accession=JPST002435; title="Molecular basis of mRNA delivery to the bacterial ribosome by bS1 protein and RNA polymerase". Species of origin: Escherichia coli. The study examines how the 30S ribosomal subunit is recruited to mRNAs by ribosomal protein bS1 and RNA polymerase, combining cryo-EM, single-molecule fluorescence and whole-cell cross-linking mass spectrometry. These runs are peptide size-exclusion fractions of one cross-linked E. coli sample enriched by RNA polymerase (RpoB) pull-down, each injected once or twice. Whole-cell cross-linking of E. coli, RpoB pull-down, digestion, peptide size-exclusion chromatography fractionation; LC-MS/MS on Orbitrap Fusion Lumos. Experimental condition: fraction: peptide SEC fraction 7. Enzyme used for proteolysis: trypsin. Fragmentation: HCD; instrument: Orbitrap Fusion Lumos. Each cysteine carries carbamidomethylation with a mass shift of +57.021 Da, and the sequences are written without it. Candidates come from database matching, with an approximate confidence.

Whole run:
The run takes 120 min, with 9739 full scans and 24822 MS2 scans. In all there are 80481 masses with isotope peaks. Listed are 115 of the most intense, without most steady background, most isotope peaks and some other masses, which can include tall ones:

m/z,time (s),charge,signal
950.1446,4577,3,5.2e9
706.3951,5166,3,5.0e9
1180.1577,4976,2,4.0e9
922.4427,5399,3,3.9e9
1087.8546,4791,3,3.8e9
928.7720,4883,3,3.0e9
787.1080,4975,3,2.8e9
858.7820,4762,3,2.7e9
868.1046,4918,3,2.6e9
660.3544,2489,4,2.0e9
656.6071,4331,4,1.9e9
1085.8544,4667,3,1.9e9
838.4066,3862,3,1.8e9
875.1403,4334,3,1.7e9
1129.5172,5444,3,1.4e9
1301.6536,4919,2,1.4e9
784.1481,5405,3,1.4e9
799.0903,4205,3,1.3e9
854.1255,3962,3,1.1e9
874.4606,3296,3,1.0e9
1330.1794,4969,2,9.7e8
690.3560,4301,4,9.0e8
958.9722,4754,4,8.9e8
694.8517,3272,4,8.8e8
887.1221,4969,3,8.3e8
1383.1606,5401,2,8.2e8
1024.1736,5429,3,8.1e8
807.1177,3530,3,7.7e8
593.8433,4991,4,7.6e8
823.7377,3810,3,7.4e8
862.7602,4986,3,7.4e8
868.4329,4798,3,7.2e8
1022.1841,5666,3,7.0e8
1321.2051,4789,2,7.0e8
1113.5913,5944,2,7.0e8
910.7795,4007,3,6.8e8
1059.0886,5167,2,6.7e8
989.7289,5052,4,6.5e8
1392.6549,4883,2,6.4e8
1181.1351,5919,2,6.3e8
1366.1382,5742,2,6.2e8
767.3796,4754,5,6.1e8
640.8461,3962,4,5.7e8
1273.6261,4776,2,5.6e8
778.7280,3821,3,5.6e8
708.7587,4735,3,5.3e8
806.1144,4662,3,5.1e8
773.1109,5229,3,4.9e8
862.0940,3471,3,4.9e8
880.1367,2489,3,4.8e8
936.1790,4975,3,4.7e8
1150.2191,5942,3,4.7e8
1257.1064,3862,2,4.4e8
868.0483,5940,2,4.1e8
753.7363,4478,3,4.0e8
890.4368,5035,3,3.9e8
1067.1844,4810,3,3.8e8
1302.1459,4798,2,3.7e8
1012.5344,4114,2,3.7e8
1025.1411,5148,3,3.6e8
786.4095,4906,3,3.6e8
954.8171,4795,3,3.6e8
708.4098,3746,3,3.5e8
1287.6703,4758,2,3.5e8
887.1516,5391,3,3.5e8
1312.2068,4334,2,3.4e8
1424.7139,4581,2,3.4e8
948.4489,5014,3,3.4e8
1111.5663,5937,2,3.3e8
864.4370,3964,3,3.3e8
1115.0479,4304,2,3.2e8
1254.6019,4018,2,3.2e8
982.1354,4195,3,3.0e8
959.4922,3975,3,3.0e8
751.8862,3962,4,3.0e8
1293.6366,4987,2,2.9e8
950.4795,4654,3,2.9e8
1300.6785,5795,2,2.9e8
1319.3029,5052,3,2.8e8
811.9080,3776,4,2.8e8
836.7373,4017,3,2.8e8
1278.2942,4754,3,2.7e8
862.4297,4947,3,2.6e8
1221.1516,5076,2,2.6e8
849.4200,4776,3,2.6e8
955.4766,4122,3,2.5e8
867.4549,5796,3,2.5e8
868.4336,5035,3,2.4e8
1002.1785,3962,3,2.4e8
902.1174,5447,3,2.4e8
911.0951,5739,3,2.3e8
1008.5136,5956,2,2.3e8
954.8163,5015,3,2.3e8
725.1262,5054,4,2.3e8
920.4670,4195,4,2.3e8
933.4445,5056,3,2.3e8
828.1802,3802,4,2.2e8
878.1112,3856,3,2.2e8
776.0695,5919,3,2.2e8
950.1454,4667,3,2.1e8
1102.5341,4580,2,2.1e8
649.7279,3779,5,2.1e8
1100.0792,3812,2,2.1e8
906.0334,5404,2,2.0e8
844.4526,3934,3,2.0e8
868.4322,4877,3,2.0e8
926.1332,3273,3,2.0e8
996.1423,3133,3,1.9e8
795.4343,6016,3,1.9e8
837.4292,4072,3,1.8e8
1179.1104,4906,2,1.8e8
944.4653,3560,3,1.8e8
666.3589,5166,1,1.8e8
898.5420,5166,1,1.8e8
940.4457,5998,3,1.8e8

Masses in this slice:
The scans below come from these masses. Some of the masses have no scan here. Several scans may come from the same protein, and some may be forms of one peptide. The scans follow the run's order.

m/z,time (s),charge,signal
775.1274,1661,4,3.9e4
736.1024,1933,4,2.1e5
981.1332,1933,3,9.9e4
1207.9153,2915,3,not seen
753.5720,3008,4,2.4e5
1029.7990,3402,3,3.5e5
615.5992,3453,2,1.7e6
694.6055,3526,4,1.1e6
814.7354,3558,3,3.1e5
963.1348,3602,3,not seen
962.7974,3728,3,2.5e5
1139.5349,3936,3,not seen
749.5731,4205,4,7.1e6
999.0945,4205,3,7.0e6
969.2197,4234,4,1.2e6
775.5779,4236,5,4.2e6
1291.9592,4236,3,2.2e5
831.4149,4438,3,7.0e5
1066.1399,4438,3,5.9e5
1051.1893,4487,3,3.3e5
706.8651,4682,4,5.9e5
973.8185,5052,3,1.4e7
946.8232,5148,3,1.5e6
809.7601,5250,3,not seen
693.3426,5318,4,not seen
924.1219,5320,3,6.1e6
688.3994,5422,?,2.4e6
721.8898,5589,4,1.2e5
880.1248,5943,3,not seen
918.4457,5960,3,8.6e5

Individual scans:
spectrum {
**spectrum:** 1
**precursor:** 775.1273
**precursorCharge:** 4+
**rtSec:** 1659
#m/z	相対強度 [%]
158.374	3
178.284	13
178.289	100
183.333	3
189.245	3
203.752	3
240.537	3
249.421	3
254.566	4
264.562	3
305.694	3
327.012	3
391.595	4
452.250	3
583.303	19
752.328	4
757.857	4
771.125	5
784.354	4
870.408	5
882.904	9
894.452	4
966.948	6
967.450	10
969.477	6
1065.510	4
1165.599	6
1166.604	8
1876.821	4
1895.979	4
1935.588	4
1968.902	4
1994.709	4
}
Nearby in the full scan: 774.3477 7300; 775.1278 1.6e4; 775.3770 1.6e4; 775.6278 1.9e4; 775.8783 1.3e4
Proposed peptide: RVGDKDTGPNTGGMGAYSPAPVVTDDVHQR
Match confidence: 60%
Source protein: Phosphoribosylamine--glycine ligase (purD, Q8X612), if the peptide is right
Explained peaks: y10^2+ = 583.303; y6-17 = 752.328; b16^2+ = 757.857; y7 = 870.408; b18^2+ = 882.904; b20^2+ = 966.948; b20^2+ isotope = 967.450; y8 = 969.477; y10 = 1165.599; y10 isotope = 1166.604

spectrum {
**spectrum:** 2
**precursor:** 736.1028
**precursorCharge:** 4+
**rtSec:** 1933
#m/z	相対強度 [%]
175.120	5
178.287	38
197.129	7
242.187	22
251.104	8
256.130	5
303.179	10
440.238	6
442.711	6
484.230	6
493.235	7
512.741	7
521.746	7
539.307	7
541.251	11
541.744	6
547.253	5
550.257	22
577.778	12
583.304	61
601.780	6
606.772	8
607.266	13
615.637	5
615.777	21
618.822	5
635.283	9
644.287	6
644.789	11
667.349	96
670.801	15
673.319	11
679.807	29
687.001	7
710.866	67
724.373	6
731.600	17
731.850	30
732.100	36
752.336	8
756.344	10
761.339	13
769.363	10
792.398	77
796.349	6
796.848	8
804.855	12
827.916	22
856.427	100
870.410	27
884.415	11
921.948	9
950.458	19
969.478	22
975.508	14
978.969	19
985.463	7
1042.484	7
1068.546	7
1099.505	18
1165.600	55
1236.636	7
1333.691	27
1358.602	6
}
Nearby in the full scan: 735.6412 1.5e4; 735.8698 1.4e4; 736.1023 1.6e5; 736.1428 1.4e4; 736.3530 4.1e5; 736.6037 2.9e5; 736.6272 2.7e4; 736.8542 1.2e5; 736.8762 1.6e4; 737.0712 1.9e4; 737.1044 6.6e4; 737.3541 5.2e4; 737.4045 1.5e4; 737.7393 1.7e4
Proposed peptide: VGDKDTGPNTGGMGAYSPAPVVTDDVHQR
Match confidence: 99%
Source protein: Phosphoribosylamine--glycine ligase (purD, Q8X612)
Explained peaks: y1 = 175.120; internal-PV = 197.129; internal-YS = 251.104; internal-TGP = 256.130; y2 = 303.179; y3 = 440.238; b9^2+ = 442.711; b10-18^2+ = 484.230; b10^2+ = 493.235; b11-18^2+ = 512.741; b11^2+ = 521.746; y4 = 539.307; b12-18^2+ = 541.251; b12-17^2+ = 541.744; b12^2+ = 550.257; y10^2+ = 583.304; b13-18^2+ = 606.772; b13-17^2+ = 607.266; b13^2+ = 615.777; y11^2+ = 618.822; b14-18^2+ = 635.283; b14^2+ = 644.287; y12^2+ = 667.349; b15-18^2+ = 670.801; b7 = 673.319; b15^2+ = 679.807; y13^2+ = 710.866; prec-18^4+ = 731.600; prec-17^4+ = 731.850; prec-17^4+ isotope = 732.100; y6-17 = 752.336; b16^2+ = 761.339; y6 = 769.363; y14^2+ = 792.398; b17-17^2+ = 796.349; b17-17^2+ isotope = 796.848; b17^2+ = 804.855; y15^2+ = 827.916; y16^2+ = 856.427; y7 = 870.410; b9 = 884.415; y17^2+ = 921.948; y18^2+ = 950.458; y8 = 969.478; y19^2+ = 978.969; b10 = 985.463; b11 = 1042.484; y9 = 1068.546; b12 = 1099.505; y10 = 1165.600; y11 = 1236.636; y12 = 1333.691; b15 = 1358.602

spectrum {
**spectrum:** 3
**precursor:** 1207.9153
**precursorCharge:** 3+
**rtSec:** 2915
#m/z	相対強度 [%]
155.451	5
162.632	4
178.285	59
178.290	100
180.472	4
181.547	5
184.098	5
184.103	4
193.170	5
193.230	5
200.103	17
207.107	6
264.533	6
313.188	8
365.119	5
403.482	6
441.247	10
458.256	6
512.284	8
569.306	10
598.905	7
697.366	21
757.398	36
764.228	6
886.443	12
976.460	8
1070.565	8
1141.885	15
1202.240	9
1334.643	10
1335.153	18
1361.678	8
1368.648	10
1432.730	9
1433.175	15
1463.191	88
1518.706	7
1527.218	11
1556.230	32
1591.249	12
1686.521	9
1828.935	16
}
Proposed peptide: AQLQAGQPCPLCGSTSHPAVEAYQALEPGVNQSR
Match confidence: 90%
Source protein: Nuclease SbcCD subunit C (sbcC, P13458)
Explained peaks: b2 = 200.103; b3 = 313.188; b4 = 441.247; b5 = 512.284; b6 = 569.306; b7 = 697.366; y7 = 757.398; y8 = 886.443; y10 = 1070.565; prec-17^3+ = 1202.240; y25^2+ = 1334.643; y25^2+ isotope = 1335.153; y12 = 1361.678; b26^2+ = 1368.648; y13 = 1432.730; b27^2+ = 1433.175; y27^2+ = 1463.191; y28-17^2+ = 1518.706; y28^2+ = 1527.218; y30^2+ = 1591.249; y17 = 1828.935

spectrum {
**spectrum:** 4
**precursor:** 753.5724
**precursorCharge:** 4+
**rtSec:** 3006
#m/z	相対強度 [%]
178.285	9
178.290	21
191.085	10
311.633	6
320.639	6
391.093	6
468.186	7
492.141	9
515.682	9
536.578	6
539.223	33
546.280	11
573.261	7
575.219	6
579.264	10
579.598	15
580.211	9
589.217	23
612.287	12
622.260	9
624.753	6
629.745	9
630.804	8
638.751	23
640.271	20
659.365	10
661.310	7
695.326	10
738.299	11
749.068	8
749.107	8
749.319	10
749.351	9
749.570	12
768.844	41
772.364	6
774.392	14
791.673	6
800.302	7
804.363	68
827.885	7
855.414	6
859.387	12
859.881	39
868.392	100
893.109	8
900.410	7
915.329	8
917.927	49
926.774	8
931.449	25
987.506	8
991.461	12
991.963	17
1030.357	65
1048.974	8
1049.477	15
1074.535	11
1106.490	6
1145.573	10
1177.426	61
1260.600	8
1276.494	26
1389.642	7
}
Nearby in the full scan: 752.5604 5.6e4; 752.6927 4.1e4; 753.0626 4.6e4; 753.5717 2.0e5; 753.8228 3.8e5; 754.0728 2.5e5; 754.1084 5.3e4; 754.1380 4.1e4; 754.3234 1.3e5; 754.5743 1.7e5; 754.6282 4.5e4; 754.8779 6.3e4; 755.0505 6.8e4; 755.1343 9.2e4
Proposed peptide: HDGSAATCDDFVQAM[Oxidation]EDASNVDLSHFR
Match confidence: 99%
Source protein: Aminopeptidase N (pepN, P04825)
Explained peaks: b7-18^2+ = 311.633; b7^2+ = 320.639; internal-CDD = 391.093; b5 = 468.186; internal-TCDD = 492.141; b10^2+ = 515.682; y14^3+ = 536.578; b6 = 539.223; y4 = 546.280; y15^3+ = 579.264; y15^3+ isotope = 579.598; b11-18^2+ = 580.211; b11^2+ = 589.217; y16^3+ = 612.287; b7-18 = 622.260; b12-18^2+ = 629.745; y11^2+ = 630.804; b12^2+ = 638.751; b7 = 640.271; y5 = 659.365; y17^3+ = 661.310; y12^2+ = 695.326; b14^2+ = 738.299; prec-18^4+ = 749.068; prec-17^4+ = 749.319; prec-17^4+ isotope = 749.570; y13^2+ = 768.844; y14-64^2+ = 772.364; y6 = 774.392; b8 = 800.302; y14^2+ = 804.363; y15-18^2+ = 859.387; y15-17^2+ = 859.881; y15^2+ = 868.392; b9 = 915.329; y16^2+ = 917.927; y8 = 987.506; y17^2+ = 991.461; y17^2+ isotope = 991.963; b10 = 1030.357; y18^2+ = 1048.974; y18^2+ isotope = 1049.477; y9 = 1074.535; y19^2+ = 1106.490; y10 = 1145.573; b11 = 1177.426; y11 = 1260.600; b12 = 1276.494; y12 = 1389.642

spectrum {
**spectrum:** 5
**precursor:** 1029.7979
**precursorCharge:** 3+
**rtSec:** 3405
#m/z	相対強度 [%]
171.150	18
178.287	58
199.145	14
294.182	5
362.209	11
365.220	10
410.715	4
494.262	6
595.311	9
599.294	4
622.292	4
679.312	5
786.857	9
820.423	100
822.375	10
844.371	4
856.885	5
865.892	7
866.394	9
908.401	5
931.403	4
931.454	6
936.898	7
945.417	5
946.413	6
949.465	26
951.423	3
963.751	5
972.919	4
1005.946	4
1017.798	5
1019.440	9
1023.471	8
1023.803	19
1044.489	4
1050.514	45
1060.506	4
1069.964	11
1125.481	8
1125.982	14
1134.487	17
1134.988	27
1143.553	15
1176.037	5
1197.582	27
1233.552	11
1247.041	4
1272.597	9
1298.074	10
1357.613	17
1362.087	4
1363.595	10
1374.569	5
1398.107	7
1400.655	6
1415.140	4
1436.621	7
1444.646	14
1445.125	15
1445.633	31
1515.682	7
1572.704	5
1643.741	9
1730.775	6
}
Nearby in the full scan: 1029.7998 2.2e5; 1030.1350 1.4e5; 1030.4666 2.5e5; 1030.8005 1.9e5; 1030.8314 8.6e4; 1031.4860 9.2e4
Proposed peptide: VVYMEN[Deamidated]GHIVEQGDASCFTEPQTEAFK
Match confidence: 99%
Source protein: Arginine transport ATP-binding protein ArtP (artP, P0AAF8)
Explained peaks: a2 = 171.150; b2 = 199.145; y2 = 294.182; b3 = 362.209; y3 = 365.220; y7^2+ = 410.715; y4 = 494.262; y5 = 595.311; y10^2+ = 599.294; b5 = 622.292; y11^2+ = 679.312; b14^2+ = 786.857; y7 = 820.423; b15^2+ = 822.375; y15^2+ = 844.371; b16-18^2+ = 856.885; b16^2+ = 865.892; b16^2+ isotope = 866.394; y16^2+ = 908.401; b8 = 931.403; y8-18 = 931.454; b17-18^2+ = 936.898; y8 = 949.465; y25^3+ = 963.751; y17^2+ = 972.919; b18^2+ = 1019.440; prec-18^3+ = 1023.803; b9 = 1044.489; y9 = 1050.514; b19^2+ = 1069.964; b20-18^2+ = 1125.481; b20-17^2+ = 1125.982; b20^2+ = 1134.487; b20^2+ isotope = 1134.988; b10 = 1143.553; y21^2+ = 1176.037; y10 = 1197.582; y22^2+ = 1233.552; b22^2+ = 1247.041; b11 = 1272.597; y23^2+ = 1298.074; y11 = 1357.613; b24^2+ = 1362.087; y24^2+ = 1363.595; b12 = 1400.655; y25-17^2+ = 1436.621; y12 = 1444.646; y25^2+ = 1445.125; y25^2+ isotope = 1445.633; y13 = 1515.682; b14 = 1572.704; b15 = 1643.741; b16 = 1730.775

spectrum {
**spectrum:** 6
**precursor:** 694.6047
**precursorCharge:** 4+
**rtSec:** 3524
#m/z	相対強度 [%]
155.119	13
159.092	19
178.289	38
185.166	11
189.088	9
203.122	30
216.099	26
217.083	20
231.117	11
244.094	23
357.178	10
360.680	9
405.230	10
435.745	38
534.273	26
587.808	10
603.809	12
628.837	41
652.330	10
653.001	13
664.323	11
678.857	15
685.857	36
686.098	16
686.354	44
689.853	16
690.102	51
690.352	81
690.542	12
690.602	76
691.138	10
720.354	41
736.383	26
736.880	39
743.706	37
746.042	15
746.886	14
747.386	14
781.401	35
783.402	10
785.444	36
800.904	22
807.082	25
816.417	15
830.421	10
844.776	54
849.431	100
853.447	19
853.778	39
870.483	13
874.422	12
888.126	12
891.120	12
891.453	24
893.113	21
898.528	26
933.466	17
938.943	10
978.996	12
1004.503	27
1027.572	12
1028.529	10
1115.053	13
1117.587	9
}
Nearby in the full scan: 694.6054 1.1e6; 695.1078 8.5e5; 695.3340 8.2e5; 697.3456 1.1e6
Proposed peptide: NELALHSKEELEQHLANVWEVMR
Match confidence: 90%
Source protein: L-serine dehydratase 2 (sdaB, P30744)
Explained peaks: immonium W = 159.092; a2 = 216.099; b2 = 244.094; b3 = 357.178; y5^2+ = 360.680; y3 = 405.230; y4 = 534.273; b17^3+ = 653.001; prec-18^4+ = 690.102; prec-17^4+ = 690.352; prec-17^4+ isotope = 690.602; y5 = 720.354; b7-18 = 747.386; y19^3+ = 783.402; y20^3+ = 807.082; y21^3+ = 844.776; y7 = 933.466; b17^2+ = 978.996; y8 = 1004.503; b18^2+ = 1028.529; y9 = 1117.587
Probably co-isolated: TDLDKLVIEM[Oxidation]ETNGTIDPEEAIRR, charge 4, m/z 694.36; its peaks: b2 = 217.083; b7 = 785.444; y7 = 870.483; b8 = 898.528; b9 = 1027.572

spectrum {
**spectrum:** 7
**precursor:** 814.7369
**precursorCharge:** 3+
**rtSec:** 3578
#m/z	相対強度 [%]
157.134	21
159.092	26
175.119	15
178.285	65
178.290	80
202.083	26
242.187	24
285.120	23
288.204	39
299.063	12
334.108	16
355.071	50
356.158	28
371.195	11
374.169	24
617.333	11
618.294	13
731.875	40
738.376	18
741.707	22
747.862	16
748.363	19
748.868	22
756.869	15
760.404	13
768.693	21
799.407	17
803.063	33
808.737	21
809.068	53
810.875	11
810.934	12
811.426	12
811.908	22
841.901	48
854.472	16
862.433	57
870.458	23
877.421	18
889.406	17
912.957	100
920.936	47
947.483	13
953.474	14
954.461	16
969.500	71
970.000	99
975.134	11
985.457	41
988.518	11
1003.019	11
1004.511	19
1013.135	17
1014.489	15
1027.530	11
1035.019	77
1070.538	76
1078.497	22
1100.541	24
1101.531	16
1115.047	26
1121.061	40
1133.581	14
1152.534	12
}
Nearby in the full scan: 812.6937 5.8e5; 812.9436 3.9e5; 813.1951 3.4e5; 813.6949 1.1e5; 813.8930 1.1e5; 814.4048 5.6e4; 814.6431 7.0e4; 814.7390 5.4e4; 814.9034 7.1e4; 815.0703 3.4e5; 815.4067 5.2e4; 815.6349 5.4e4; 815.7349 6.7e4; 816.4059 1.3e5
Proposed peptide: NSTAMLTTFNEVNMKPIM[Oxidation]DLR
Match confidence: 95%
Source protein: Dihydrolipoyllysine-residue succinyltransferase component of 2-oxoglutarate dehydrogenase complex (sucB, P0AFG7)
Explained peaks: y1 = 175.119; b2 = 202.083; b3-18 = 285.120; y2 = 288.204; b4-18 = 356.158; b4 = 374.169; b6 = 618.294; y12^2+ = 738.376; y6 = 760.404; prec-18^3+ = 808.737; prec-17^3+ = 809.068; y13^2+ = 811.908; b15^2+ = 841.901; y14^2+ = 862.433; y15^2+ = 912.957; y16^2+ = 969.500; y16^2+ isotope = 970.000; y17-64^2+ = 1003.019; y17^2+ = 1035.019; y18^2+ = 1070.538; y19^2+ = 1121.061; y9 = 1133.581

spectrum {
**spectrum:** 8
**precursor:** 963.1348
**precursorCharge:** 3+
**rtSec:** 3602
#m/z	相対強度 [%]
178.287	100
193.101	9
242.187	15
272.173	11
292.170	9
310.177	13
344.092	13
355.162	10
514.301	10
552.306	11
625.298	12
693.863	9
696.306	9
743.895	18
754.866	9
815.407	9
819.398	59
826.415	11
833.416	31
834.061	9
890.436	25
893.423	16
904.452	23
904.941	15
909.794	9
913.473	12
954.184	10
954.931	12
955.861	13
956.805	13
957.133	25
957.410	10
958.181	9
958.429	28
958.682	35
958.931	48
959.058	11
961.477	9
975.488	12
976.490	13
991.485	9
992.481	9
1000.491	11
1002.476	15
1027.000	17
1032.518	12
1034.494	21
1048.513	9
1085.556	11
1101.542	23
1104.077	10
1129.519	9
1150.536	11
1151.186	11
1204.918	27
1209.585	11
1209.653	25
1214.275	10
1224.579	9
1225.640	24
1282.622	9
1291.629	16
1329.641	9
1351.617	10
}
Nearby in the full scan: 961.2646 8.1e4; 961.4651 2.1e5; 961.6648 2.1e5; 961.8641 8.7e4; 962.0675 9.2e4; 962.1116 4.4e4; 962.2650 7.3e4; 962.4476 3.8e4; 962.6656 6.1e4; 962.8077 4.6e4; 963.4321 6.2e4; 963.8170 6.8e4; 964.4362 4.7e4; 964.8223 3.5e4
Proposed peptide: ELGMHSYLAVGQGSQNESLM[Oxidation]SVIEYK with an M+1 precursor
Match confidence: 60%
Source protein: Cytosol aminopeptidase (pepA, P68768), if the peptide is right
Explained peaks: y2 = 310.177; y4 = 552.306; y16^2+ = 893.423; b9 = 1002.476; y9 = 1085.556; b10 = 1101.542; b23^2+ = 1224.579

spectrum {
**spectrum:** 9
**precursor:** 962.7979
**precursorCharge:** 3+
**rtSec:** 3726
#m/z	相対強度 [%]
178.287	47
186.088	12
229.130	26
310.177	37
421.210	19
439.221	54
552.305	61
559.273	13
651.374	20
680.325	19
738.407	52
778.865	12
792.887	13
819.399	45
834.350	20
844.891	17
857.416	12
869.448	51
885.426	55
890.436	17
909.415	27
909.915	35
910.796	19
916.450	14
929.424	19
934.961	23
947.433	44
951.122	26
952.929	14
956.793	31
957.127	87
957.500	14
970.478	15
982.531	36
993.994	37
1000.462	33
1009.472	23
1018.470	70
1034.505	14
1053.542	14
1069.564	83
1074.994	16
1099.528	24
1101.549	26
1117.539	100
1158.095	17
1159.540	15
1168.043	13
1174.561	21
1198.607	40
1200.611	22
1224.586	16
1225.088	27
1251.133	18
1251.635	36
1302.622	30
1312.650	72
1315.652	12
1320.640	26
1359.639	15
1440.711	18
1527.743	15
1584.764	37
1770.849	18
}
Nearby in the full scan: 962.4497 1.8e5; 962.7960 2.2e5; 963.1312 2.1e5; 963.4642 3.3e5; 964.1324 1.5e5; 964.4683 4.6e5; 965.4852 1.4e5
Proposed peptide: ELGM[Oxidation]HSYLAVGQGSQNESLMSVIEYK
Match confidence: 99%
Source protein: Cytosol aminopeptidase (pepA, P68768)
Explained peaks: internal-GQ = 186.088; y2 = 310.177; y3-18 = 421.210; y3 = 439.221; y4 = 552.305; b10^2+ = 559.273; y5 = 651.374; b13^2+ = 680.325; y6 = 738.407; b15-18^2+ = 778.865; y14^2+ = 792.887; b7 = 834.350; b16^2+ = 844.891; y7 = 869.448; y16^2+ = 885.426; b17^2+ = 909.415; b17^2+ isotope = 909.915; b8-18 = 929.424; y17^2+ = 934.961; b8 = 947.433; b18^2+ = 952.929; prec-18^3+ = 956.793; prec-17^3+ = 957.127; y18^2+ = 970.478; y8 = 982.531; b9-18 = 1000.462; b19^2+ = 1009.472; b9 = 1018.470; b10-64 = 1053.542; y9 = 1069.564; b20^2+ = 1074.994; b10-18 = 1099.528; b10 = 1117.539; b22-17^2+ = 1159.540; b22^2+ = 1168.043; b11 = 1174.561; y10 = 1198.607; b23^2+ = 1224.586; b23^2+ isotope = 1225.088; b12 = 1302.622; y11 = 1312.650; b13 = 1359.639; y12 = 1440.711; y13 = 1527.743; y14 = 1584.764

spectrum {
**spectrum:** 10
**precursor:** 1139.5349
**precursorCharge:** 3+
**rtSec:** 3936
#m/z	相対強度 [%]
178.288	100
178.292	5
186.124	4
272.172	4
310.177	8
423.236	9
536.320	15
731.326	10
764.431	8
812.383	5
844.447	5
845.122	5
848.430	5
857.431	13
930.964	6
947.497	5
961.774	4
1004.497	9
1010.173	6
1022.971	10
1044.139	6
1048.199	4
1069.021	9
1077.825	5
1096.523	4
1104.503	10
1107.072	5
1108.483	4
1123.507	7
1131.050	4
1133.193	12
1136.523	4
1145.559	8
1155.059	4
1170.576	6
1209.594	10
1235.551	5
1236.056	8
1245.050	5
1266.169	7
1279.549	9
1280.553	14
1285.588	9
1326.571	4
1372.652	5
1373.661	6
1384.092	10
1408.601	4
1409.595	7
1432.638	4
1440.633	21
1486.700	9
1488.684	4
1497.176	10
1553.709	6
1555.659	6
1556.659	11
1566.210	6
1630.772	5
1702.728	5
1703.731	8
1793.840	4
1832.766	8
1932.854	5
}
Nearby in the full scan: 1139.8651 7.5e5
Proposed peptide: RYPEVNASIDGDDVVYHNYFDVSMAVSTPR
Match confidence: 90%
Source protein: Dihydrolipoyllysine-residue succinyltransferase component of 2-oxoglutarate dehydrogenase complex (sucB, P0AFG7)
Explained peaks: y2 = 272.172; y14^2+ = 812.383; y8 = 848.430; y9 = 947.497; b18^2+ = 1022.971; b19^2+ = 1104.503; y20^2+ = 1136.523; b10 = 1145.559; y11 = 1209.594; b21^2+ = 1235.551; b21^2+ isotope = 1236.056; y23-17^2+ = 1285.588; y12 = 1372.652; y12 isotope = 1373.661; b13 = 1432.638; y13 = 1486.700; b15 = 1630.772; b16 = 1793.840
Probably co-isolated: IATHILDYQDEGKVEFFEGNFTEYEEYK, charge 3, m/z 1138.87; its peaks: y2 = 310.177; b4 = 423.236; b5 = 536.320; y5 = 731.326; b7 = 764.431; y8 = 1108.483; b10 = 1170.576; y10 = 1279.549; y12 = 1555.659; y13 = 1702.728

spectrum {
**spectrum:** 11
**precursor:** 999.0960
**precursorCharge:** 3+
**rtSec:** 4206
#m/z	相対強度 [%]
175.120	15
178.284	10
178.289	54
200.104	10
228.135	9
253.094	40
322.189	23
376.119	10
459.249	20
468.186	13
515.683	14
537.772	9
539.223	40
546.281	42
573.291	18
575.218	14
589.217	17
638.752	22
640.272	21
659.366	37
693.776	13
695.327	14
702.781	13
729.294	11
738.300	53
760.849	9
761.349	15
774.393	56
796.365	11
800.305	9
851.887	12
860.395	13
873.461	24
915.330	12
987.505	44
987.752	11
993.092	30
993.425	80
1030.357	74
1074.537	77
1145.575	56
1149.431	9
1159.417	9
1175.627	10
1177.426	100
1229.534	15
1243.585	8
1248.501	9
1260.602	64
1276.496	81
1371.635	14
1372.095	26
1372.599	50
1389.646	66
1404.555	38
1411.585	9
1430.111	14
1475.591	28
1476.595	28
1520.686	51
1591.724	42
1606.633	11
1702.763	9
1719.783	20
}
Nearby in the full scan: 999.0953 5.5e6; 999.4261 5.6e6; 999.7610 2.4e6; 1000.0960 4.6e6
Relative to scan 4, this peptide measures about 15.99 Da lighter. Recurring here: scan 4's y5, y6, y8, y9, y10, y11, y12 and y12^2+. Moved by the same mass, divided by the ion's charge: scan 4's y13^2+ to 760.849, y14^2+ to 796.365, y15^2+ to 860.395.
Proposed peptide: HDGSAATCDDFVQAMEDASNVDLSHFR
Match confidence: 99%
Source protein: Aminopeptidase N (pepN, P04825)
Explained peaks: y1 = 175.120; internal-QA = 200.104; internal-VQ = 228.135; b2 = 253.094; y2 = 322.189; internal-MED = 376.119; y3 = 459.249; b5 = 468.186; b10^2+ = 515.683; y9^2+ = 537.772; b6 = 539.223; y4 = 546.281; y10^2+ = 573.291; b11^2+ = 589.217; b12^2+ = 638.752; b7 = 640.272; y5 = 659.366; b13-18^2+ = 693.776; y12^2+ = 695.327; b13^2+ = 702.781; b14-18^2+ = 729.294; b14^2+ = 738.300; y13^2+ = 760.849; y13^2+ isotope = 761.349; y6 = 774.393; y14^2+ = 796.365; b8 = 800.305; y15-17^2+ = 851.887; y15^2+ = 860.395; y7 = 873.461; b9 = 915.330; y8 = 987.505; prec-18^3+ = 993.092; prec-17^3+ = 993.425; b10 = 1030.357; y9 = 1074.537; y10 = 1145.575; a11 = 1149.431; b11-18 = 1159.417; b11 = 1177.426; y11-17 = 1243.585; a12 = 1248.501; y11 = 1260.602; b12 = 1276.496; y12-18 = 1371.635; y25^2+ = 1372.095; y25^2+ isotope = 1372.599; y12 = 1389.646; b13 = 1404.555; b14 = 1475.591; b14 isotope = 1476.595; y13 = 1520.686; y14 = 1591.724; b15 = 1606.633; y15-17 = 1702.763; y15 = 1719.783

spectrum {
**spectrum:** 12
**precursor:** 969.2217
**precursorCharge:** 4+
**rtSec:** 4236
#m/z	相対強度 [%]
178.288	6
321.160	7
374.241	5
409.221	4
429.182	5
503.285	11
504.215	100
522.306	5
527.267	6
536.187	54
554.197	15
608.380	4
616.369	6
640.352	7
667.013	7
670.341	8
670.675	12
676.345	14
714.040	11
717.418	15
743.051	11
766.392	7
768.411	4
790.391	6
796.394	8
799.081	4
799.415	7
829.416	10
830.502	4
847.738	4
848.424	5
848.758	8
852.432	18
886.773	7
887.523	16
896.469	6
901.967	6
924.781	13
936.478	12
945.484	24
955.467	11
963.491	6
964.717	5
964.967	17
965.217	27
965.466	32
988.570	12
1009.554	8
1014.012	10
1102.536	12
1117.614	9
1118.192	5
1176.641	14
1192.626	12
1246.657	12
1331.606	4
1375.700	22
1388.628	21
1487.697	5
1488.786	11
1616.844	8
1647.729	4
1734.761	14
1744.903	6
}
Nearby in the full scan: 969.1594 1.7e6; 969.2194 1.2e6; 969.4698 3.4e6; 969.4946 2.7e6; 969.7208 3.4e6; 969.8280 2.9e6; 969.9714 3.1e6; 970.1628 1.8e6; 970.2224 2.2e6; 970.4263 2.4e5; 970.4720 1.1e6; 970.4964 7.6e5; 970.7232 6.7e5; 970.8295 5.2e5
Proposed peptide: YRENRPGYPAIAISDVSHISCVGNDFGFNDIFSR
Match confidence: 90%
Source protein: Phosphoheptose isomerase (gmhA, P63225)
Explained peaks: y3 = 409.221; y4 = 522.306; b18^3+ = 676.345; b19^3+ = 714.040; b20^3+ = 743.051; b21^3+ = 796.394; b22^3+ = 829.416; b23^3+ = 848.424; b23^3+ isotope = 848.758; b15^2+ = 852.432; b16^2+ = 901.967; b25^3+ = 924.781; b17-18^2+ = 936.478; b17^2+ = 945.484; y8 = 955.467; prec-18^4+ = 964.717; prec-17^4+ = 964.967; prec-17^4+ isotope = 965.217; prec-17^4+ 2nd isotope = 965.466; b18^2+ = 1014.012; y9 = 1102.536; b30^3+ = 1118.192; y11 = 1331.606; y12 = 1388.628; y13 = 1487.697; y14 = 1647.729; y15 = 1734.761

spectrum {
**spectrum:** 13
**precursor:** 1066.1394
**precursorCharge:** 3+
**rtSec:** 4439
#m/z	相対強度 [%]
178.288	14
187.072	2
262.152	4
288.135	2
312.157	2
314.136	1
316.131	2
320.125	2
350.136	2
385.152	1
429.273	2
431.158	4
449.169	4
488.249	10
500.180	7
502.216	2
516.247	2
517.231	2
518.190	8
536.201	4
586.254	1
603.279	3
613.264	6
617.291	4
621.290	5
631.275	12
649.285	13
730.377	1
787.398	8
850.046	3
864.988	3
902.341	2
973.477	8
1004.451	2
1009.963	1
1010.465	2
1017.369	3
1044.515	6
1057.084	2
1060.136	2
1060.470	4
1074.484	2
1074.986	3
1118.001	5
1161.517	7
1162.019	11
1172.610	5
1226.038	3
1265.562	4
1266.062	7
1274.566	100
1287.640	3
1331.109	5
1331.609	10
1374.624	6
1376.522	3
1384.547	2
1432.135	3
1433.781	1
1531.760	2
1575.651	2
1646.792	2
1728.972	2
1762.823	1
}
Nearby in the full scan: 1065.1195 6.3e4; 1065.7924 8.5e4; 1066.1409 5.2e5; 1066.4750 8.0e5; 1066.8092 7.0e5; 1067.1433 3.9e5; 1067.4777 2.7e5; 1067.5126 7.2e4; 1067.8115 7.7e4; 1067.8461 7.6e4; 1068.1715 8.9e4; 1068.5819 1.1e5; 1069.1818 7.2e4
Proposed peptide: EGFDSLPESSEQEDDMLDKAWGLEPESR
Match confidence: 99%
Source protein: 2Fe-2S ferredoxin (fdx, P0A9R5)
Explained peaks: b2 = 187.072; y2 = 262.152; internal-PES = 314.136; b3-18 = 316.131; internal-GFD = 320.125; internal-FDS = 350.136; b4-18 = 431.158; b4 = 449.169; y4 = 488.249; b5-18 = 518.190; b5 = 536.201; y5 = 617.291; a6 = 621.290; b6-18 = 631.275; b6 = 649.285; y6 = 730.377; y7 = 787.398; y8 = 973.477; y17^2+ = 1009.963; y17^2+ isotope = 1010.465; y9 = 1044.515; prec-18^3+ = 1060.136; prec-17^3+ = 1060.470; y18^2+ = 1074.484; y18^2+ isotope = 1074.986; y19^2+ = 1118.001; y20^2+ = 1161.517; y20^2+ isotope = 1162.019; y10 = 1172.610; y21^2+ = 1226.038; y22-18^2+ = 1265.562; y22-17^2+ = 1266.062; y22^2+ = 1274.566; y11 = 1287.640; y23^2+ = 1331.109; y23^2+ isotope = 1331.609; y24^2+ = 1374.624; y25^2+ = 1432.135; y13 = 1531.760; y14 = 1646.792

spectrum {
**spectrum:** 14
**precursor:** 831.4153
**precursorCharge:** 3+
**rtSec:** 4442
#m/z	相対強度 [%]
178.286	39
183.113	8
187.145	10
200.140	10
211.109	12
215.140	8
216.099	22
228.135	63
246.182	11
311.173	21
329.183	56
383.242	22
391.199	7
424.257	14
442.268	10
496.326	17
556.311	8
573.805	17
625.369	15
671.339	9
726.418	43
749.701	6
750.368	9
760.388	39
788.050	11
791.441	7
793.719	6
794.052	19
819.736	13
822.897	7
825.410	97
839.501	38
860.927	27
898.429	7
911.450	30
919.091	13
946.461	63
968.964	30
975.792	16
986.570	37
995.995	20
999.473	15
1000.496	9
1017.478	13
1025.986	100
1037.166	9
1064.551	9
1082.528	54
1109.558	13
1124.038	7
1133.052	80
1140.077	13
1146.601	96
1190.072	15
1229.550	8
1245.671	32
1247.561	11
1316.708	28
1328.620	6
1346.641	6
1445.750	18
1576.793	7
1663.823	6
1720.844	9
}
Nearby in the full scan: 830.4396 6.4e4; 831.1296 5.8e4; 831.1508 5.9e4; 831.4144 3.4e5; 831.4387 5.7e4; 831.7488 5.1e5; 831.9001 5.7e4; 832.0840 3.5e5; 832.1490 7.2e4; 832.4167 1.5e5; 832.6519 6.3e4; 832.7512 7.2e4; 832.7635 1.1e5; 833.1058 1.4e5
Proposed peptide: INTLNDTGSMEAVCFLTELHVK
Match confidence: 99%
Source protein: Cytosol aminopeptidase (pepA, P68768)
Explained peaks: internal-TL-28 = 187.145; a2 = 200.140; b2-17 = 211.109; internal-TL = 215.140; internal-NT = 216.099; b2 = 228.135; y2 = 246.182; b3-18 = 311.173; b3 = 329.183; y3 = 383.242; b4-18 = 424.257; b4 = 442.268; y4 = 496.326; b5 = 556.311; y9^2+ = 573.805; y5 = 625.369; b6 = 671.339; y6 = 726.418; y21^3+ = 793.719; prec-18^3+ = 825.410; y7 = 839.501; y15^2+ = 860.927; b9-18 = 898.429; y16^2+ = 911.450; y17^2+ = 968.964; y8 = 986.570; y18-17^2+ = 1017.478; y18^2+ = 1025.986; y19^2+ = 1082.528; b20^2+ = 1124.038; y20^2+ = 1133.052; y9 = 1146.601; y21^2+ = 1190.072; b12-18 = 1229.550; y10 = 1245.671; b12 = 1247.561; y11 = 1316.708; b13-18 = 1328.620; b13 = 1346.641; y12 = 1445.750; y13 = 1576.793; y14 = 1663.823; y15 = 1720.844

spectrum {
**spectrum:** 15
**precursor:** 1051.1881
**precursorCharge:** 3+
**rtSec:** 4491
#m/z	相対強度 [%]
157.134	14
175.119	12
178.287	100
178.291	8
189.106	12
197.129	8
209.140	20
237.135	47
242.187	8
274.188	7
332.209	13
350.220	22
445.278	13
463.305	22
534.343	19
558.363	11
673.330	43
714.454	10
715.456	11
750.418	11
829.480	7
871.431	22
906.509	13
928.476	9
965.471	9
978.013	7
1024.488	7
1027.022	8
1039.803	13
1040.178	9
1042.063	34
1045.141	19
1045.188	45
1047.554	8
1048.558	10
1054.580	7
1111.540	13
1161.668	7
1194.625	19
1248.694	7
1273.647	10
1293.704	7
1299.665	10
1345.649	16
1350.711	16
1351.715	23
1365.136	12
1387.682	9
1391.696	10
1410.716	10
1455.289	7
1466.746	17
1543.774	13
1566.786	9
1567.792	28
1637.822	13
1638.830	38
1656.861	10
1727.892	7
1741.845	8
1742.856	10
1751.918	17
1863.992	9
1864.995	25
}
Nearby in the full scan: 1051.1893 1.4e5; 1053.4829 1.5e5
Proposed peptide: QMGHTLSLQSVDIPLADPHFWTMQGSVR
Match confidence: 60%
Source protein: Glucarate dehydratase (gudD, P0AES3), if the peptide is right
Explained peaks: y1 = 175.119; y2 = 274.188; y11^2+ = 673.330; y15^2+ = 871.431; prec-18^3+ = 1045.188; y9 = 1111.540; y11 = 1345.649; b13 = 1410.716; y15 = 1741.845; y15 isotope = 1742.856

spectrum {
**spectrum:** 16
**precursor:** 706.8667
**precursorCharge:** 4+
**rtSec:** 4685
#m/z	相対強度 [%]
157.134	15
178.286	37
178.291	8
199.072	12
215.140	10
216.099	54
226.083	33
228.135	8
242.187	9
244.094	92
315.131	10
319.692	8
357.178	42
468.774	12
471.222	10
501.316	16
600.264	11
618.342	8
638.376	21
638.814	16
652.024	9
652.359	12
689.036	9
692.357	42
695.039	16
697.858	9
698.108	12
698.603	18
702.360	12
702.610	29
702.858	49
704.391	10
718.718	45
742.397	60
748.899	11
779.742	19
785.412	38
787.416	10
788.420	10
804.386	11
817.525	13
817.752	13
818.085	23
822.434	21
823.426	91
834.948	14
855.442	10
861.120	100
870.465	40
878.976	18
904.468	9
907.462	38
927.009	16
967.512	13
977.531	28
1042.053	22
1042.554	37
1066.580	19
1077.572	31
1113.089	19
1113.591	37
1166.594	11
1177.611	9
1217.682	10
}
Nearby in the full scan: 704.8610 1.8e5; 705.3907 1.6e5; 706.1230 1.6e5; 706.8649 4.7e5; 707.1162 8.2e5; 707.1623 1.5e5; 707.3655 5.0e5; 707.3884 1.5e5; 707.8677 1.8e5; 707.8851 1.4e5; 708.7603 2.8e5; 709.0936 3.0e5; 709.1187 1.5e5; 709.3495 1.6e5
Proposed peptide: NELNEAAETLANFLKDDANIHAIQR[Methyl]
Match confidence: 85%
Source protein: Phosphoheptose isomerase (gmhA, P63225)
Explained peaks: internal-TL = 215.140; a2 = 216.099; b2-18 = 226.083; internal-LN = 228.135; internal-LK = 242.187; b2 = 244.094; internal-NEA = 315.131; y5^2+ = 319.692; b3 = 357.178; y8^2+ = 468.774; b4 = 471.222; y4 = 501.316; b5 = 600.264; y16^3+ = 618.342; y5 = 638.376; y17^3+ = 652.024; y17^3+ isotope = 652.359; y18^3+ = 695.039; prec-18^4+ = 702.360; prec-17^4+ = 702.610; prec-17^4+ isotope = 702.858; y12^2+ = 704.391; y19^3+ = 718.718; y20^3+ = 742.397; y21^3+ = 785.412; y22^3+ = 823.426; y14^2+ = 834.948; y23^3+ = 861.120; y15^2+ = 870.465; y16^2+ = 927.009; y17^2+ = 977.531; y18^2+ = 1042.053; y18^2+ isotope = 1042.554; y19^2+ = 1077.572; y20^2+ = 1113.089; y20^2+ isotope = 1113.591; y10 = 1166.594; y21^2+ = 1177.611

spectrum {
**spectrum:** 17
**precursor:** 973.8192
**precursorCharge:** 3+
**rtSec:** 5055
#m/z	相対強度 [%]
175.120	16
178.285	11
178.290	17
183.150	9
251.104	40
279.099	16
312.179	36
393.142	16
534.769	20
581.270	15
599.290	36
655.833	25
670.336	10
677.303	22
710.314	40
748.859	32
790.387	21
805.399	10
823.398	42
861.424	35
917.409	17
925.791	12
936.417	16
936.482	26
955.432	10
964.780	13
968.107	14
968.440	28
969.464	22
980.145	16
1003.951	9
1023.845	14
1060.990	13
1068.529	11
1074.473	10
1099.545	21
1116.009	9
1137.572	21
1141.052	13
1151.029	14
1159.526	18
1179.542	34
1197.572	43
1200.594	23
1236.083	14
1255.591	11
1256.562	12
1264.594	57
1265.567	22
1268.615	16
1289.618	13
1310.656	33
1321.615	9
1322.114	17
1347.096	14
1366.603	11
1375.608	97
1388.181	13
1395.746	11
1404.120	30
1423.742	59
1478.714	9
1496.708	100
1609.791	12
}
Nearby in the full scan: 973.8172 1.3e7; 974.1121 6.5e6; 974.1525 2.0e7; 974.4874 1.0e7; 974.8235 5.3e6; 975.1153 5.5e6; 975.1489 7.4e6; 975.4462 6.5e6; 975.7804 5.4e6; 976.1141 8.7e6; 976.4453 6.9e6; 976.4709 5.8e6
Proposed peptide: DRPMAVNGQVEILPMMYLALSYDHR
Match confidence: 99%
Source protein: Dihydrolipoyllysine-residue succinyltransferase component of 2-oxoglutarate dehydrogenase complex (sucB, P0AFG7)
Explained peaks: y1 = 175.120; internal-SY = 251.104; internal-YD = 279.099; y2 = 312.179; b10^2+ = 534.769; b11^2+ = 599.290; b12^2+ = 655.833; b6 = 670.336; y5 = 677.303; y12^2+ = 748.859; y6 = 790.387; y13^2+ = 805.399; b8-18 = 823.398; y7 = 861.424; b9 = 969.464; b10 = 1068.529; y9 = 1137.572; b11 = 1197.572; y10 = 1268.615; b12 = 1310.656; a13 = 1395.746; b13 = 1423.742; y12 = 1496.708; y13 = 1609.791

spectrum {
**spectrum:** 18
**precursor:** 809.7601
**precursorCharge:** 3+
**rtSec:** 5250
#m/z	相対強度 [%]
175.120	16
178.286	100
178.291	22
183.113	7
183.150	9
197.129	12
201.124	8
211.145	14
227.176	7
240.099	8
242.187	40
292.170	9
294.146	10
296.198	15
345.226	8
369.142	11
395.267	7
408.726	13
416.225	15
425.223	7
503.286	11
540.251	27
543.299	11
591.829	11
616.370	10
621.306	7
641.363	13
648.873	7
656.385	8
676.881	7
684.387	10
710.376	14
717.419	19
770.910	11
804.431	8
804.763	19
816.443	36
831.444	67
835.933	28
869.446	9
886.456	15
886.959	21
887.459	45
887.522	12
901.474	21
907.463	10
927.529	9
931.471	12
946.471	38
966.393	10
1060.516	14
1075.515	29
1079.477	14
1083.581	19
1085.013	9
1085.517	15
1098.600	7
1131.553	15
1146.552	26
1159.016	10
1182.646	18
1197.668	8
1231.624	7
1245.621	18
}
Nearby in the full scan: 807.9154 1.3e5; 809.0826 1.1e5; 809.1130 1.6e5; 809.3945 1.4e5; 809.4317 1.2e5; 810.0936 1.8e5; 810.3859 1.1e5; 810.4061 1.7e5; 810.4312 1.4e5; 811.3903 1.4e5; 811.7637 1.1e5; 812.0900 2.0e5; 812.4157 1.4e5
Proposed peptide: no reliable match

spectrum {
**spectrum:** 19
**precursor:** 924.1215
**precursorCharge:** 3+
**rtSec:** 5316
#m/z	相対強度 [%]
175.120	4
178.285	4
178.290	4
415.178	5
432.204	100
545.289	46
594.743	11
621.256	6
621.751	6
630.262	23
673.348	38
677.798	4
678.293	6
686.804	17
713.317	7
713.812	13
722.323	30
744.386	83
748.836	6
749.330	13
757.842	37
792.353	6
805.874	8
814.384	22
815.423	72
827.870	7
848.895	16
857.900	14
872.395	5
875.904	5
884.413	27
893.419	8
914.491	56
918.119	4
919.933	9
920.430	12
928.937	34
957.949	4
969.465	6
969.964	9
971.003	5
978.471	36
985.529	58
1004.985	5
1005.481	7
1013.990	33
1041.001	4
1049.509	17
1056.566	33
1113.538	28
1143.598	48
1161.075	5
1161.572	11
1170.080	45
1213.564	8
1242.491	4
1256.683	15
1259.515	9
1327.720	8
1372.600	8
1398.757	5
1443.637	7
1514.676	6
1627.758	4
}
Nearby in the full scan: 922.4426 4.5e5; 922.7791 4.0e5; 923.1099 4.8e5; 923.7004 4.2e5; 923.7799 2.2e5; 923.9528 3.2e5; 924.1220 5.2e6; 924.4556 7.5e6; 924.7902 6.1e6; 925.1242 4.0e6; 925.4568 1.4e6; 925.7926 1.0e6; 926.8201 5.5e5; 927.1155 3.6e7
Proposed peptide: QFHEANNMTDALAALSAAVAAQLPCR
Match confidence: 99%
Source protein: Aminopeptidase N (pepN, P04825)
Explained peaks: y1 = 175.120; y3-17 = 415.178; y3 = 432.204; y4 = 545.289; b10^2+ = 594.743; b11-18^2+ = 621.256; b11-17^2+ = 621.751; b11^2+ = 630.262; y5 = 673.348; b12-18^2+ = 677.798; b12-17^2+ = 678.293; b12^2+ = 686.804; b13-18^2+ = 713.317; b13-17^2+ = 713.812; b13^2+ = 722.323; y6 = 744.386; b14-18^2+ = 748.836; b14-17^2+ = 749.330; b14^2+ = 757.842; b15-17^2+ = 805.874; b15^2+ = 814.384; y7 = 815.423; b16-18^2+ = 848.895; b16^2+ = 857.900; b17-18^2+ = 884.413; b17^2+ = 893.419; y8 = 914.491; prec-18^3+ = 918.119; b18-18^2+ = 919.933; b18-17^2+ = 920.430; b18^2+ = 928.937; b19-18^2+ = 969.465; b19-17^2+ = 969.964; b19^2+ = 978.471; y9 = 985.529; b20-18^2+ = 1004.985; b20-17^2+ = 1005.481; b20^2+ = 1013.990; b21-17^2+ = 1041.001; b21^2+ = 1049.509; y10 = 1056.566; b22^2+ = 1113.538; y11 = 1143.598; b23-18^2+ = 1161.075; b23-17^2+ = 1161.572; b23^2+ = 1170.080; b11-17 = 1242.491; y12 = 1256.683; b11 = 1259.515; y13 = 1327.720; b12 = 1372.600; y14 = 1398.757; b13 = 1443.637; b14 = 1514.676; b15 = 1627.758

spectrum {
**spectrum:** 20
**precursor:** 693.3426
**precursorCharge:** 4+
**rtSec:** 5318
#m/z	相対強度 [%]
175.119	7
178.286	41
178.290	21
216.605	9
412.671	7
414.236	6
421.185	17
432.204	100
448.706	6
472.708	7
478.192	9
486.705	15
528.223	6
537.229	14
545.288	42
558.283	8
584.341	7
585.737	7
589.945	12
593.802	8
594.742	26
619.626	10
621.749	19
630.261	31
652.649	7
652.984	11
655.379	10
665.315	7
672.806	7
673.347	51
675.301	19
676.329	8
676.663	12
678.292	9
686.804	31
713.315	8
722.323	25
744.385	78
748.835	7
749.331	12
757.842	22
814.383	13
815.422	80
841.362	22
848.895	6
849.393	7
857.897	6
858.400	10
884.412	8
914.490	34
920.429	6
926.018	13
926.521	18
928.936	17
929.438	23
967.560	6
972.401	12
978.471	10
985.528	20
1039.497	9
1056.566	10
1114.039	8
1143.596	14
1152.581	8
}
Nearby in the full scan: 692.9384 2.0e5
The same neutral mass as scan 19, in a different charge state and at about the same time. Shared peaks include scan 19's y4, y5, y6, y7, y8, y9, y10 and y11.
Proposed peptide: QFHEANNMTDALAALSAAVAAQLPCR
Match confidence: 99%
Source protein: Aminopeptidase N (pepN, P04825)
Explained peaks: y1 = 175.119; y3^2+ = 216.605; b7-17^2+ = 412.671; b7^2+ = 421.185; y3 = 432.204; b8-17^2+ = 478.192; b8^2+ = 486.705; b9-18^2+ = 528.223; b9^2+ = 537.229; y4 = 545.288; b10-18^2+ = 585.737; b10^2+ = 594.742; b11-17^2+ = 621.749; b11^2+ = 630.261; y5 = 673.347; b12-17^2+ = 678.292; b12^2+ = 686.804; b13-18^2+ = 713.315; b13^2+ = 722.323; y6 = 744.385; b14-18^2+ = 748.835; b14-17^2+ = 749.331; b14^2+ = 757.842; b15^2+ = 814.383; y7 = 815.422; b7 = 841.362; b16-18^2+ = 848.895; b16-17^2+ = 849.393; b16^2+ = 857.897; b16^2+ isotope = 858.400; b17-18^2+ = 884.412; y8 = 914.490; b18-17^2+ = 920.429; b18^2+ = 928.936; b18^2+ isotope = 929.438; b8 = 972.401; b19^2+ = 978.471; y9 = 985.528; y10 = 1056.566; y11 = 1143.596

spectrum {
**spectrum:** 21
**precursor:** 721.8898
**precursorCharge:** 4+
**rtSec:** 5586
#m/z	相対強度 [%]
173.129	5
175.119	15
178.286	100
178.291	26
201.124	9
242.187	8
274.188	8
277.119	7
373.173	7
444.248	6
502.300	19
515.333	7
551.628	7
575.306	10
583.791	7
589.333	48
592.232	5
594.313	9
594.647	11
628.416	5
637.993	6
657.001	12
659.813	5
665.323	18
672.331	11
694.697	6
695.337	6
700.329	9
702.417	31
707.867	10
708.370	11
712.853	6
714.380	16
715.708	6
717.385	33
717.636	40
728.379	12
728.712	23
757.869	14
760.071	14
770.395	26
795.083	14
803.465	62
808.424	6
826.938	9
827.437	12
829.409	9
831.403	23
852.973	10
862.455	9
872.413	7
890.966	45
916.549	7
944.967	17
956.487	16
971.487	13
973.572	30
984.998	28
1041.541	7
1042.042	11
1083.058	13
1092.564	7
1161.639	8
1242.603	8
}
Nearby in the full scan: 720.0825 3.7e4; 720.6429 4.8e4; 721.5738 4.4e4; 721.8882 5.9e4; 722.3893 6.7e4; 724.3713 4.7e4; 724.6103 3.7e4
Proposed peptide: ARIDEDLKNQAADVLAGMGLTISDLVR
Match confidence: 99%
Source protein: Antitoxin DinJ (dinJ, Q47150)
Explained peaks: internal-IS-28 = 173.129; y1 = 175.119; internal-IS = 201.124; internal-LK = 242.187; y2 = 274.188; y4 = 502.300; b15^3+ = 551.628; b16^3+ = 575.306; b10-17^2+ = 583.791; y5 = 589.333; b17^3+ = 594.313; b17^3+ isotope = 594.647; b18^3+ = 637.993; b19^3+ = 657.001; a6 = 672.331; b20^3+ = 694.697; b6 = 700.329; y6 = 702.417; prec-18^4+ = 717.385; prec-17^4+ = 717.636; b21^3+ = 728.379; b21^3+ isotope = 728.712; b14^2+ = 770.395; b23^3+ = 795.083; y7 = 803.465; b15^2+ = 826.938; b15^2+ isotope = 827.437; b16^2+ = 862.455; b17^2+ = 890.966; y8 = 916.549; b18^2+ = 956.487; y9 = 973.572; b19^2+ = 984.998; b20^2+ = 1041.541; b20^2+ isotope = 1042.042; b21-18^2+ = 1083.058; y11 = 1161.639

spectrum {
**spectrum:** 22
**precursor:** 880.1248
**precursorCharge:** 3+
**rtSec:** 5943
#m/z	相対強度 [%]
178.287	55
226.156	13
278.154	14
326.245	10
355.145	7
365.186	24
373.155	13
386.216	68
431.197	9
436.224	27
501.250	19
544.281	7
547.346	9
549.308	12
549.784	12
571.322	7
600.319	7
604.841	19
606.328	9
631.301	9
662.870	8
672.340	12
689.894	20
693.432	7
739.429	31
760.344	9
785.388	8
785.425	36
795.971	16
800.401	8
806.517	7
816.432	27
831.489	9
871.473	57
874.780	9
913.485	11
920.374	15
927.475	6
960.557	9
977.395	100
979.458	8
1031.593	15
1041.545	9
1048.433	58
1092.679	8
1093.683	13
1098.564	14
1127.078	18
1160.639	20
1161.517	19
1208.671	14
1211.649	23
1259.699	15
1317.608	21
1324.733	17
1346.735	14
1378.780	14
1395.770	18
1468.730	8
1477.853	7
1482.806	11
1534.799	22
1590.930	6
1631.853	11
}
Proposed peptide: MVAELQLPINVIGVLAGCENMPGGR
Match confidence: 99%
Source protein: Cytosol aminopeptidase (pepA, P68768)
Explained peaks: y4 = 386.216; b4 = 431.197; b5 = 544.281; y6 = 631.301; b6 = 672.340; y7 = 760.344; b7 = 785.425; y8 = 920.374; y18^2+ = 927.475; y9 = 977.395; y10 = 1048.433; y11 = 1161.517; b11 = 1208.671; y13 = 1317.608; b13 = 1378.780; b14 = 1477.853; b15 = 1590.930

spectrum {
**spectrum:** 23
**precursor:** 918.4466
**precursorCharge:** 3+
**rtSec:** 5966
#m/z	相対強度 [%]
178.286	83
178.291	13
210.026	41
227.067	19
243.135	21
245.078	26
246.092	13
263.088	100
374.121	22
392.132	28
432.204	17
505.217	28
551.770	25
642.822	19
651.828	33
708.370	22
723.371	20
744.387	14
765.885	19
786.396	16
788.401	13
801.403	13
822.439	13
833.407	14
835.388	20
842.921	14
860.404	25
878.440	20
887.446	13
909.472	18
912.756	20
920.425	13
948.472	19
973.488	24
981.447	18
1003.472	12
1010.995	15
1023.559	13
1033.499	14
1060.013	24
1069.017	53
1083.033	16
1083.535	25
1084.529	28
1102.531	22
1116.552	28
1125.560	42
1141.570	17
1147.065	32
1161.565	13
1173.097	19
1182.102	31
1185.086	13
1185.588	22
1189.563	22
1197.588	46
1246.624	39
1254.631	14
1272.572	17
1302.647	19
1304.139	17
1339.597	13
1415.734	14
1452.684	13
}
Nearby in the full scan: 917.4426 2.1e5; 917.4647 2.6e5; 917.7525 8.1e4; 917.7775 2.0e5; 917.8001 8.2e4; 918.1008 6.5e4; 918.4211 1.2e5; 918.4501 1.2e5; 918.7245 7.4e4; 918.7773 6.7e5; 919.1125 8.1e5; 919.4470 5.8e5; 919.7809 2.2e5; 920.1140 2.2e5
Proposed peptide: [Gln->pyro-Glu]-QFHEANNMTDALAALSAAVAAQLPCR
Match confidence: 50%
Competing matches: TGVNFGAGMTGGFAYVLDESGDFRKR with an M+1 precursor (10%)
Source protein: Aminopeptidase N (pepN, P04825), if the peptide is right
Explained peaks for the first candidate: y3 = 432.204; y6 = 744.387; prec-17^3+ = 912.756; b18^2+ = 920.425; b23^2+ = 1161.565

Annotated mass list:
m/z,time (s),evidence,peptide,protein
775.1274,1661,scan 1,RVGDKDTGPNTGGMGAYSPAPVVTDDVHQR (uncertain),"purD, if the peptide is right"
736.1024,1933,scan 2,VGDKDTGPNTGGMGAYSPAPVVTDDVHQR,purD
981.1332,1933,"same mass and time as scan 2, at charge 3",VGDKDTGPNTGGMGAYSPAPVVTDDVHQR,purD
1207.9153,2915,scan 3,AQLQAGQPCPLCGSTSHPAVEAYQALEPGVNQSR,sbcC
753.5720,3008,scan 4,HDGSAATCDDFVQAM[Oxidation]EDASNVDLSHFR,pepN
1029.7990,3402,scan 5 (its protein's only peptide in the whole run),VVYMEN[Deamidated]GHIVEQGDASCFTEPQTEAFK,artP (rests on one peptide)
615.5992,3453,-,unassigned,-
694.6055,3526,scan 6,NELALHSKEELEQHLANVWEVMR,sdaB
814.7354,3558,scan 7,NSTAMLTTFNEVNMKPIM[Oxidation]DLR,sucB
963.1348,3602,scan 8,ELGMHSYLAVGQGSQNESLM[Oxidation]SVIEYK with an M+1 precursor (uncertain),"pepA, if the peptide is right"
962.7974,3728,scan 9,ELGM[Oxidation]HSYLAVGQGSQNESLMSVIEYK,pepA
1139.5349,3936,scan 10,RYPEVNASIDGDDVVYHNYFDVSMAVSTPR,sucB
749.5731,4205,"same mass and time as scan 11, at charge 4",HDGSAATCDDFVQAMEDASNVDLSHFR,pepN
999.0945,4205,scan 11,HDGSAATCDDFVQAMEDASNVDLSHFR,pepN
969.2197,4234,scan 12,YRENRPGYPAIAISDVSHISCVGNDFGFNDIFSR,gmhA
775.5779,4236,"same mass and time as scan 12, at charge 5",YRENRPGYPAIAISDVSHISCVGNDFGFNDIFSR,gmhA
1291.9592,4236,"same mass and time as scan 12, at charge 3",YRENRPGYPAIAISDVSHISCVGNDFGFNDIFSR,gmhA
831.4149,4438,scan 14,INTLNDTGSMEAVCFLTELHVK,pepA
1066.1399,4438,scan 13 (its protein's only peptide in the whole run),EGFDSLPESSEQEDDMLDKAWGLEPESR,fdx (rests on one peptide)
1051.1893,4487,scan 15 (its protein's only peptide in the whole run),QMGHTLSLQSVDIPLADPHFWTMQGSVR (uncertain),"gudD, if the peptide is right (rests on one peptide)"
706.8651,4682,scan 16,NELNEAAETLANFLKDDANIHAIQR[Methyl],gmhA
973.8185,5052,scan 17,DRPMAVNGQVEILPMMYLALSYDHR,sucB
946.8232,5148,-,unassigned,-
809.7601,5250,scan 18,unassigned,-
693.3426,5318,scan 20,QFHEANNMTDALAALSAAVAAQLPCR,pepN
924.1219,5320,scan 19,QFHEANNMTDALAALSAAVAAQLPCR,pepN
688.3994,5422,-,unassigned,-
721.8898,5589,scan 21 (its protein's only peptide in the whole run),ARIDEDLKNQAADVLAGMGLTISDLVR,dinJ (rests on one peptide)
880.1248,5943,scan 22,MVAELQLPINVIGVLAGCENMPGGR,pepA
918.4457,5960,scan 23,[Gln->pyro-Glu]-QFHEANNMTDALAALSAAVAAQLPCR (only a guess),"pepN, if the peptide is right"

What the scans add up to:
- Scans 4, 11, 19 and 20: 2 peptides of Aminopeptidase N (pepN, P04825). These scans cover residues 411-437 and 703-728 of its 870 residues. Scan 23 may belong here too.
- Scans 7, 10 and 17: 3 peptides of Dihydrolipoyllysine-residue succinyltransferase component of 2-oxoglutarate dehydrogenase complex (sucB, P0AFG7). These scans cover residues 197-217, 248-277 and 353-377 of its 405 residues.
- Scans 9, 14 and 22: 3 peptides of Cytosol aminopeptidase (pepA, P68768). These scans cover residues 97-118, 230-255 and 306-330 of its 503 residues. Scan 8 may belong here too.
- Scans 12 and 16: 2 peptides of Phosphoheptose isomerase (gmhA, P63225). These scans cover residues 8-32 and 70-103 of its 192 residues.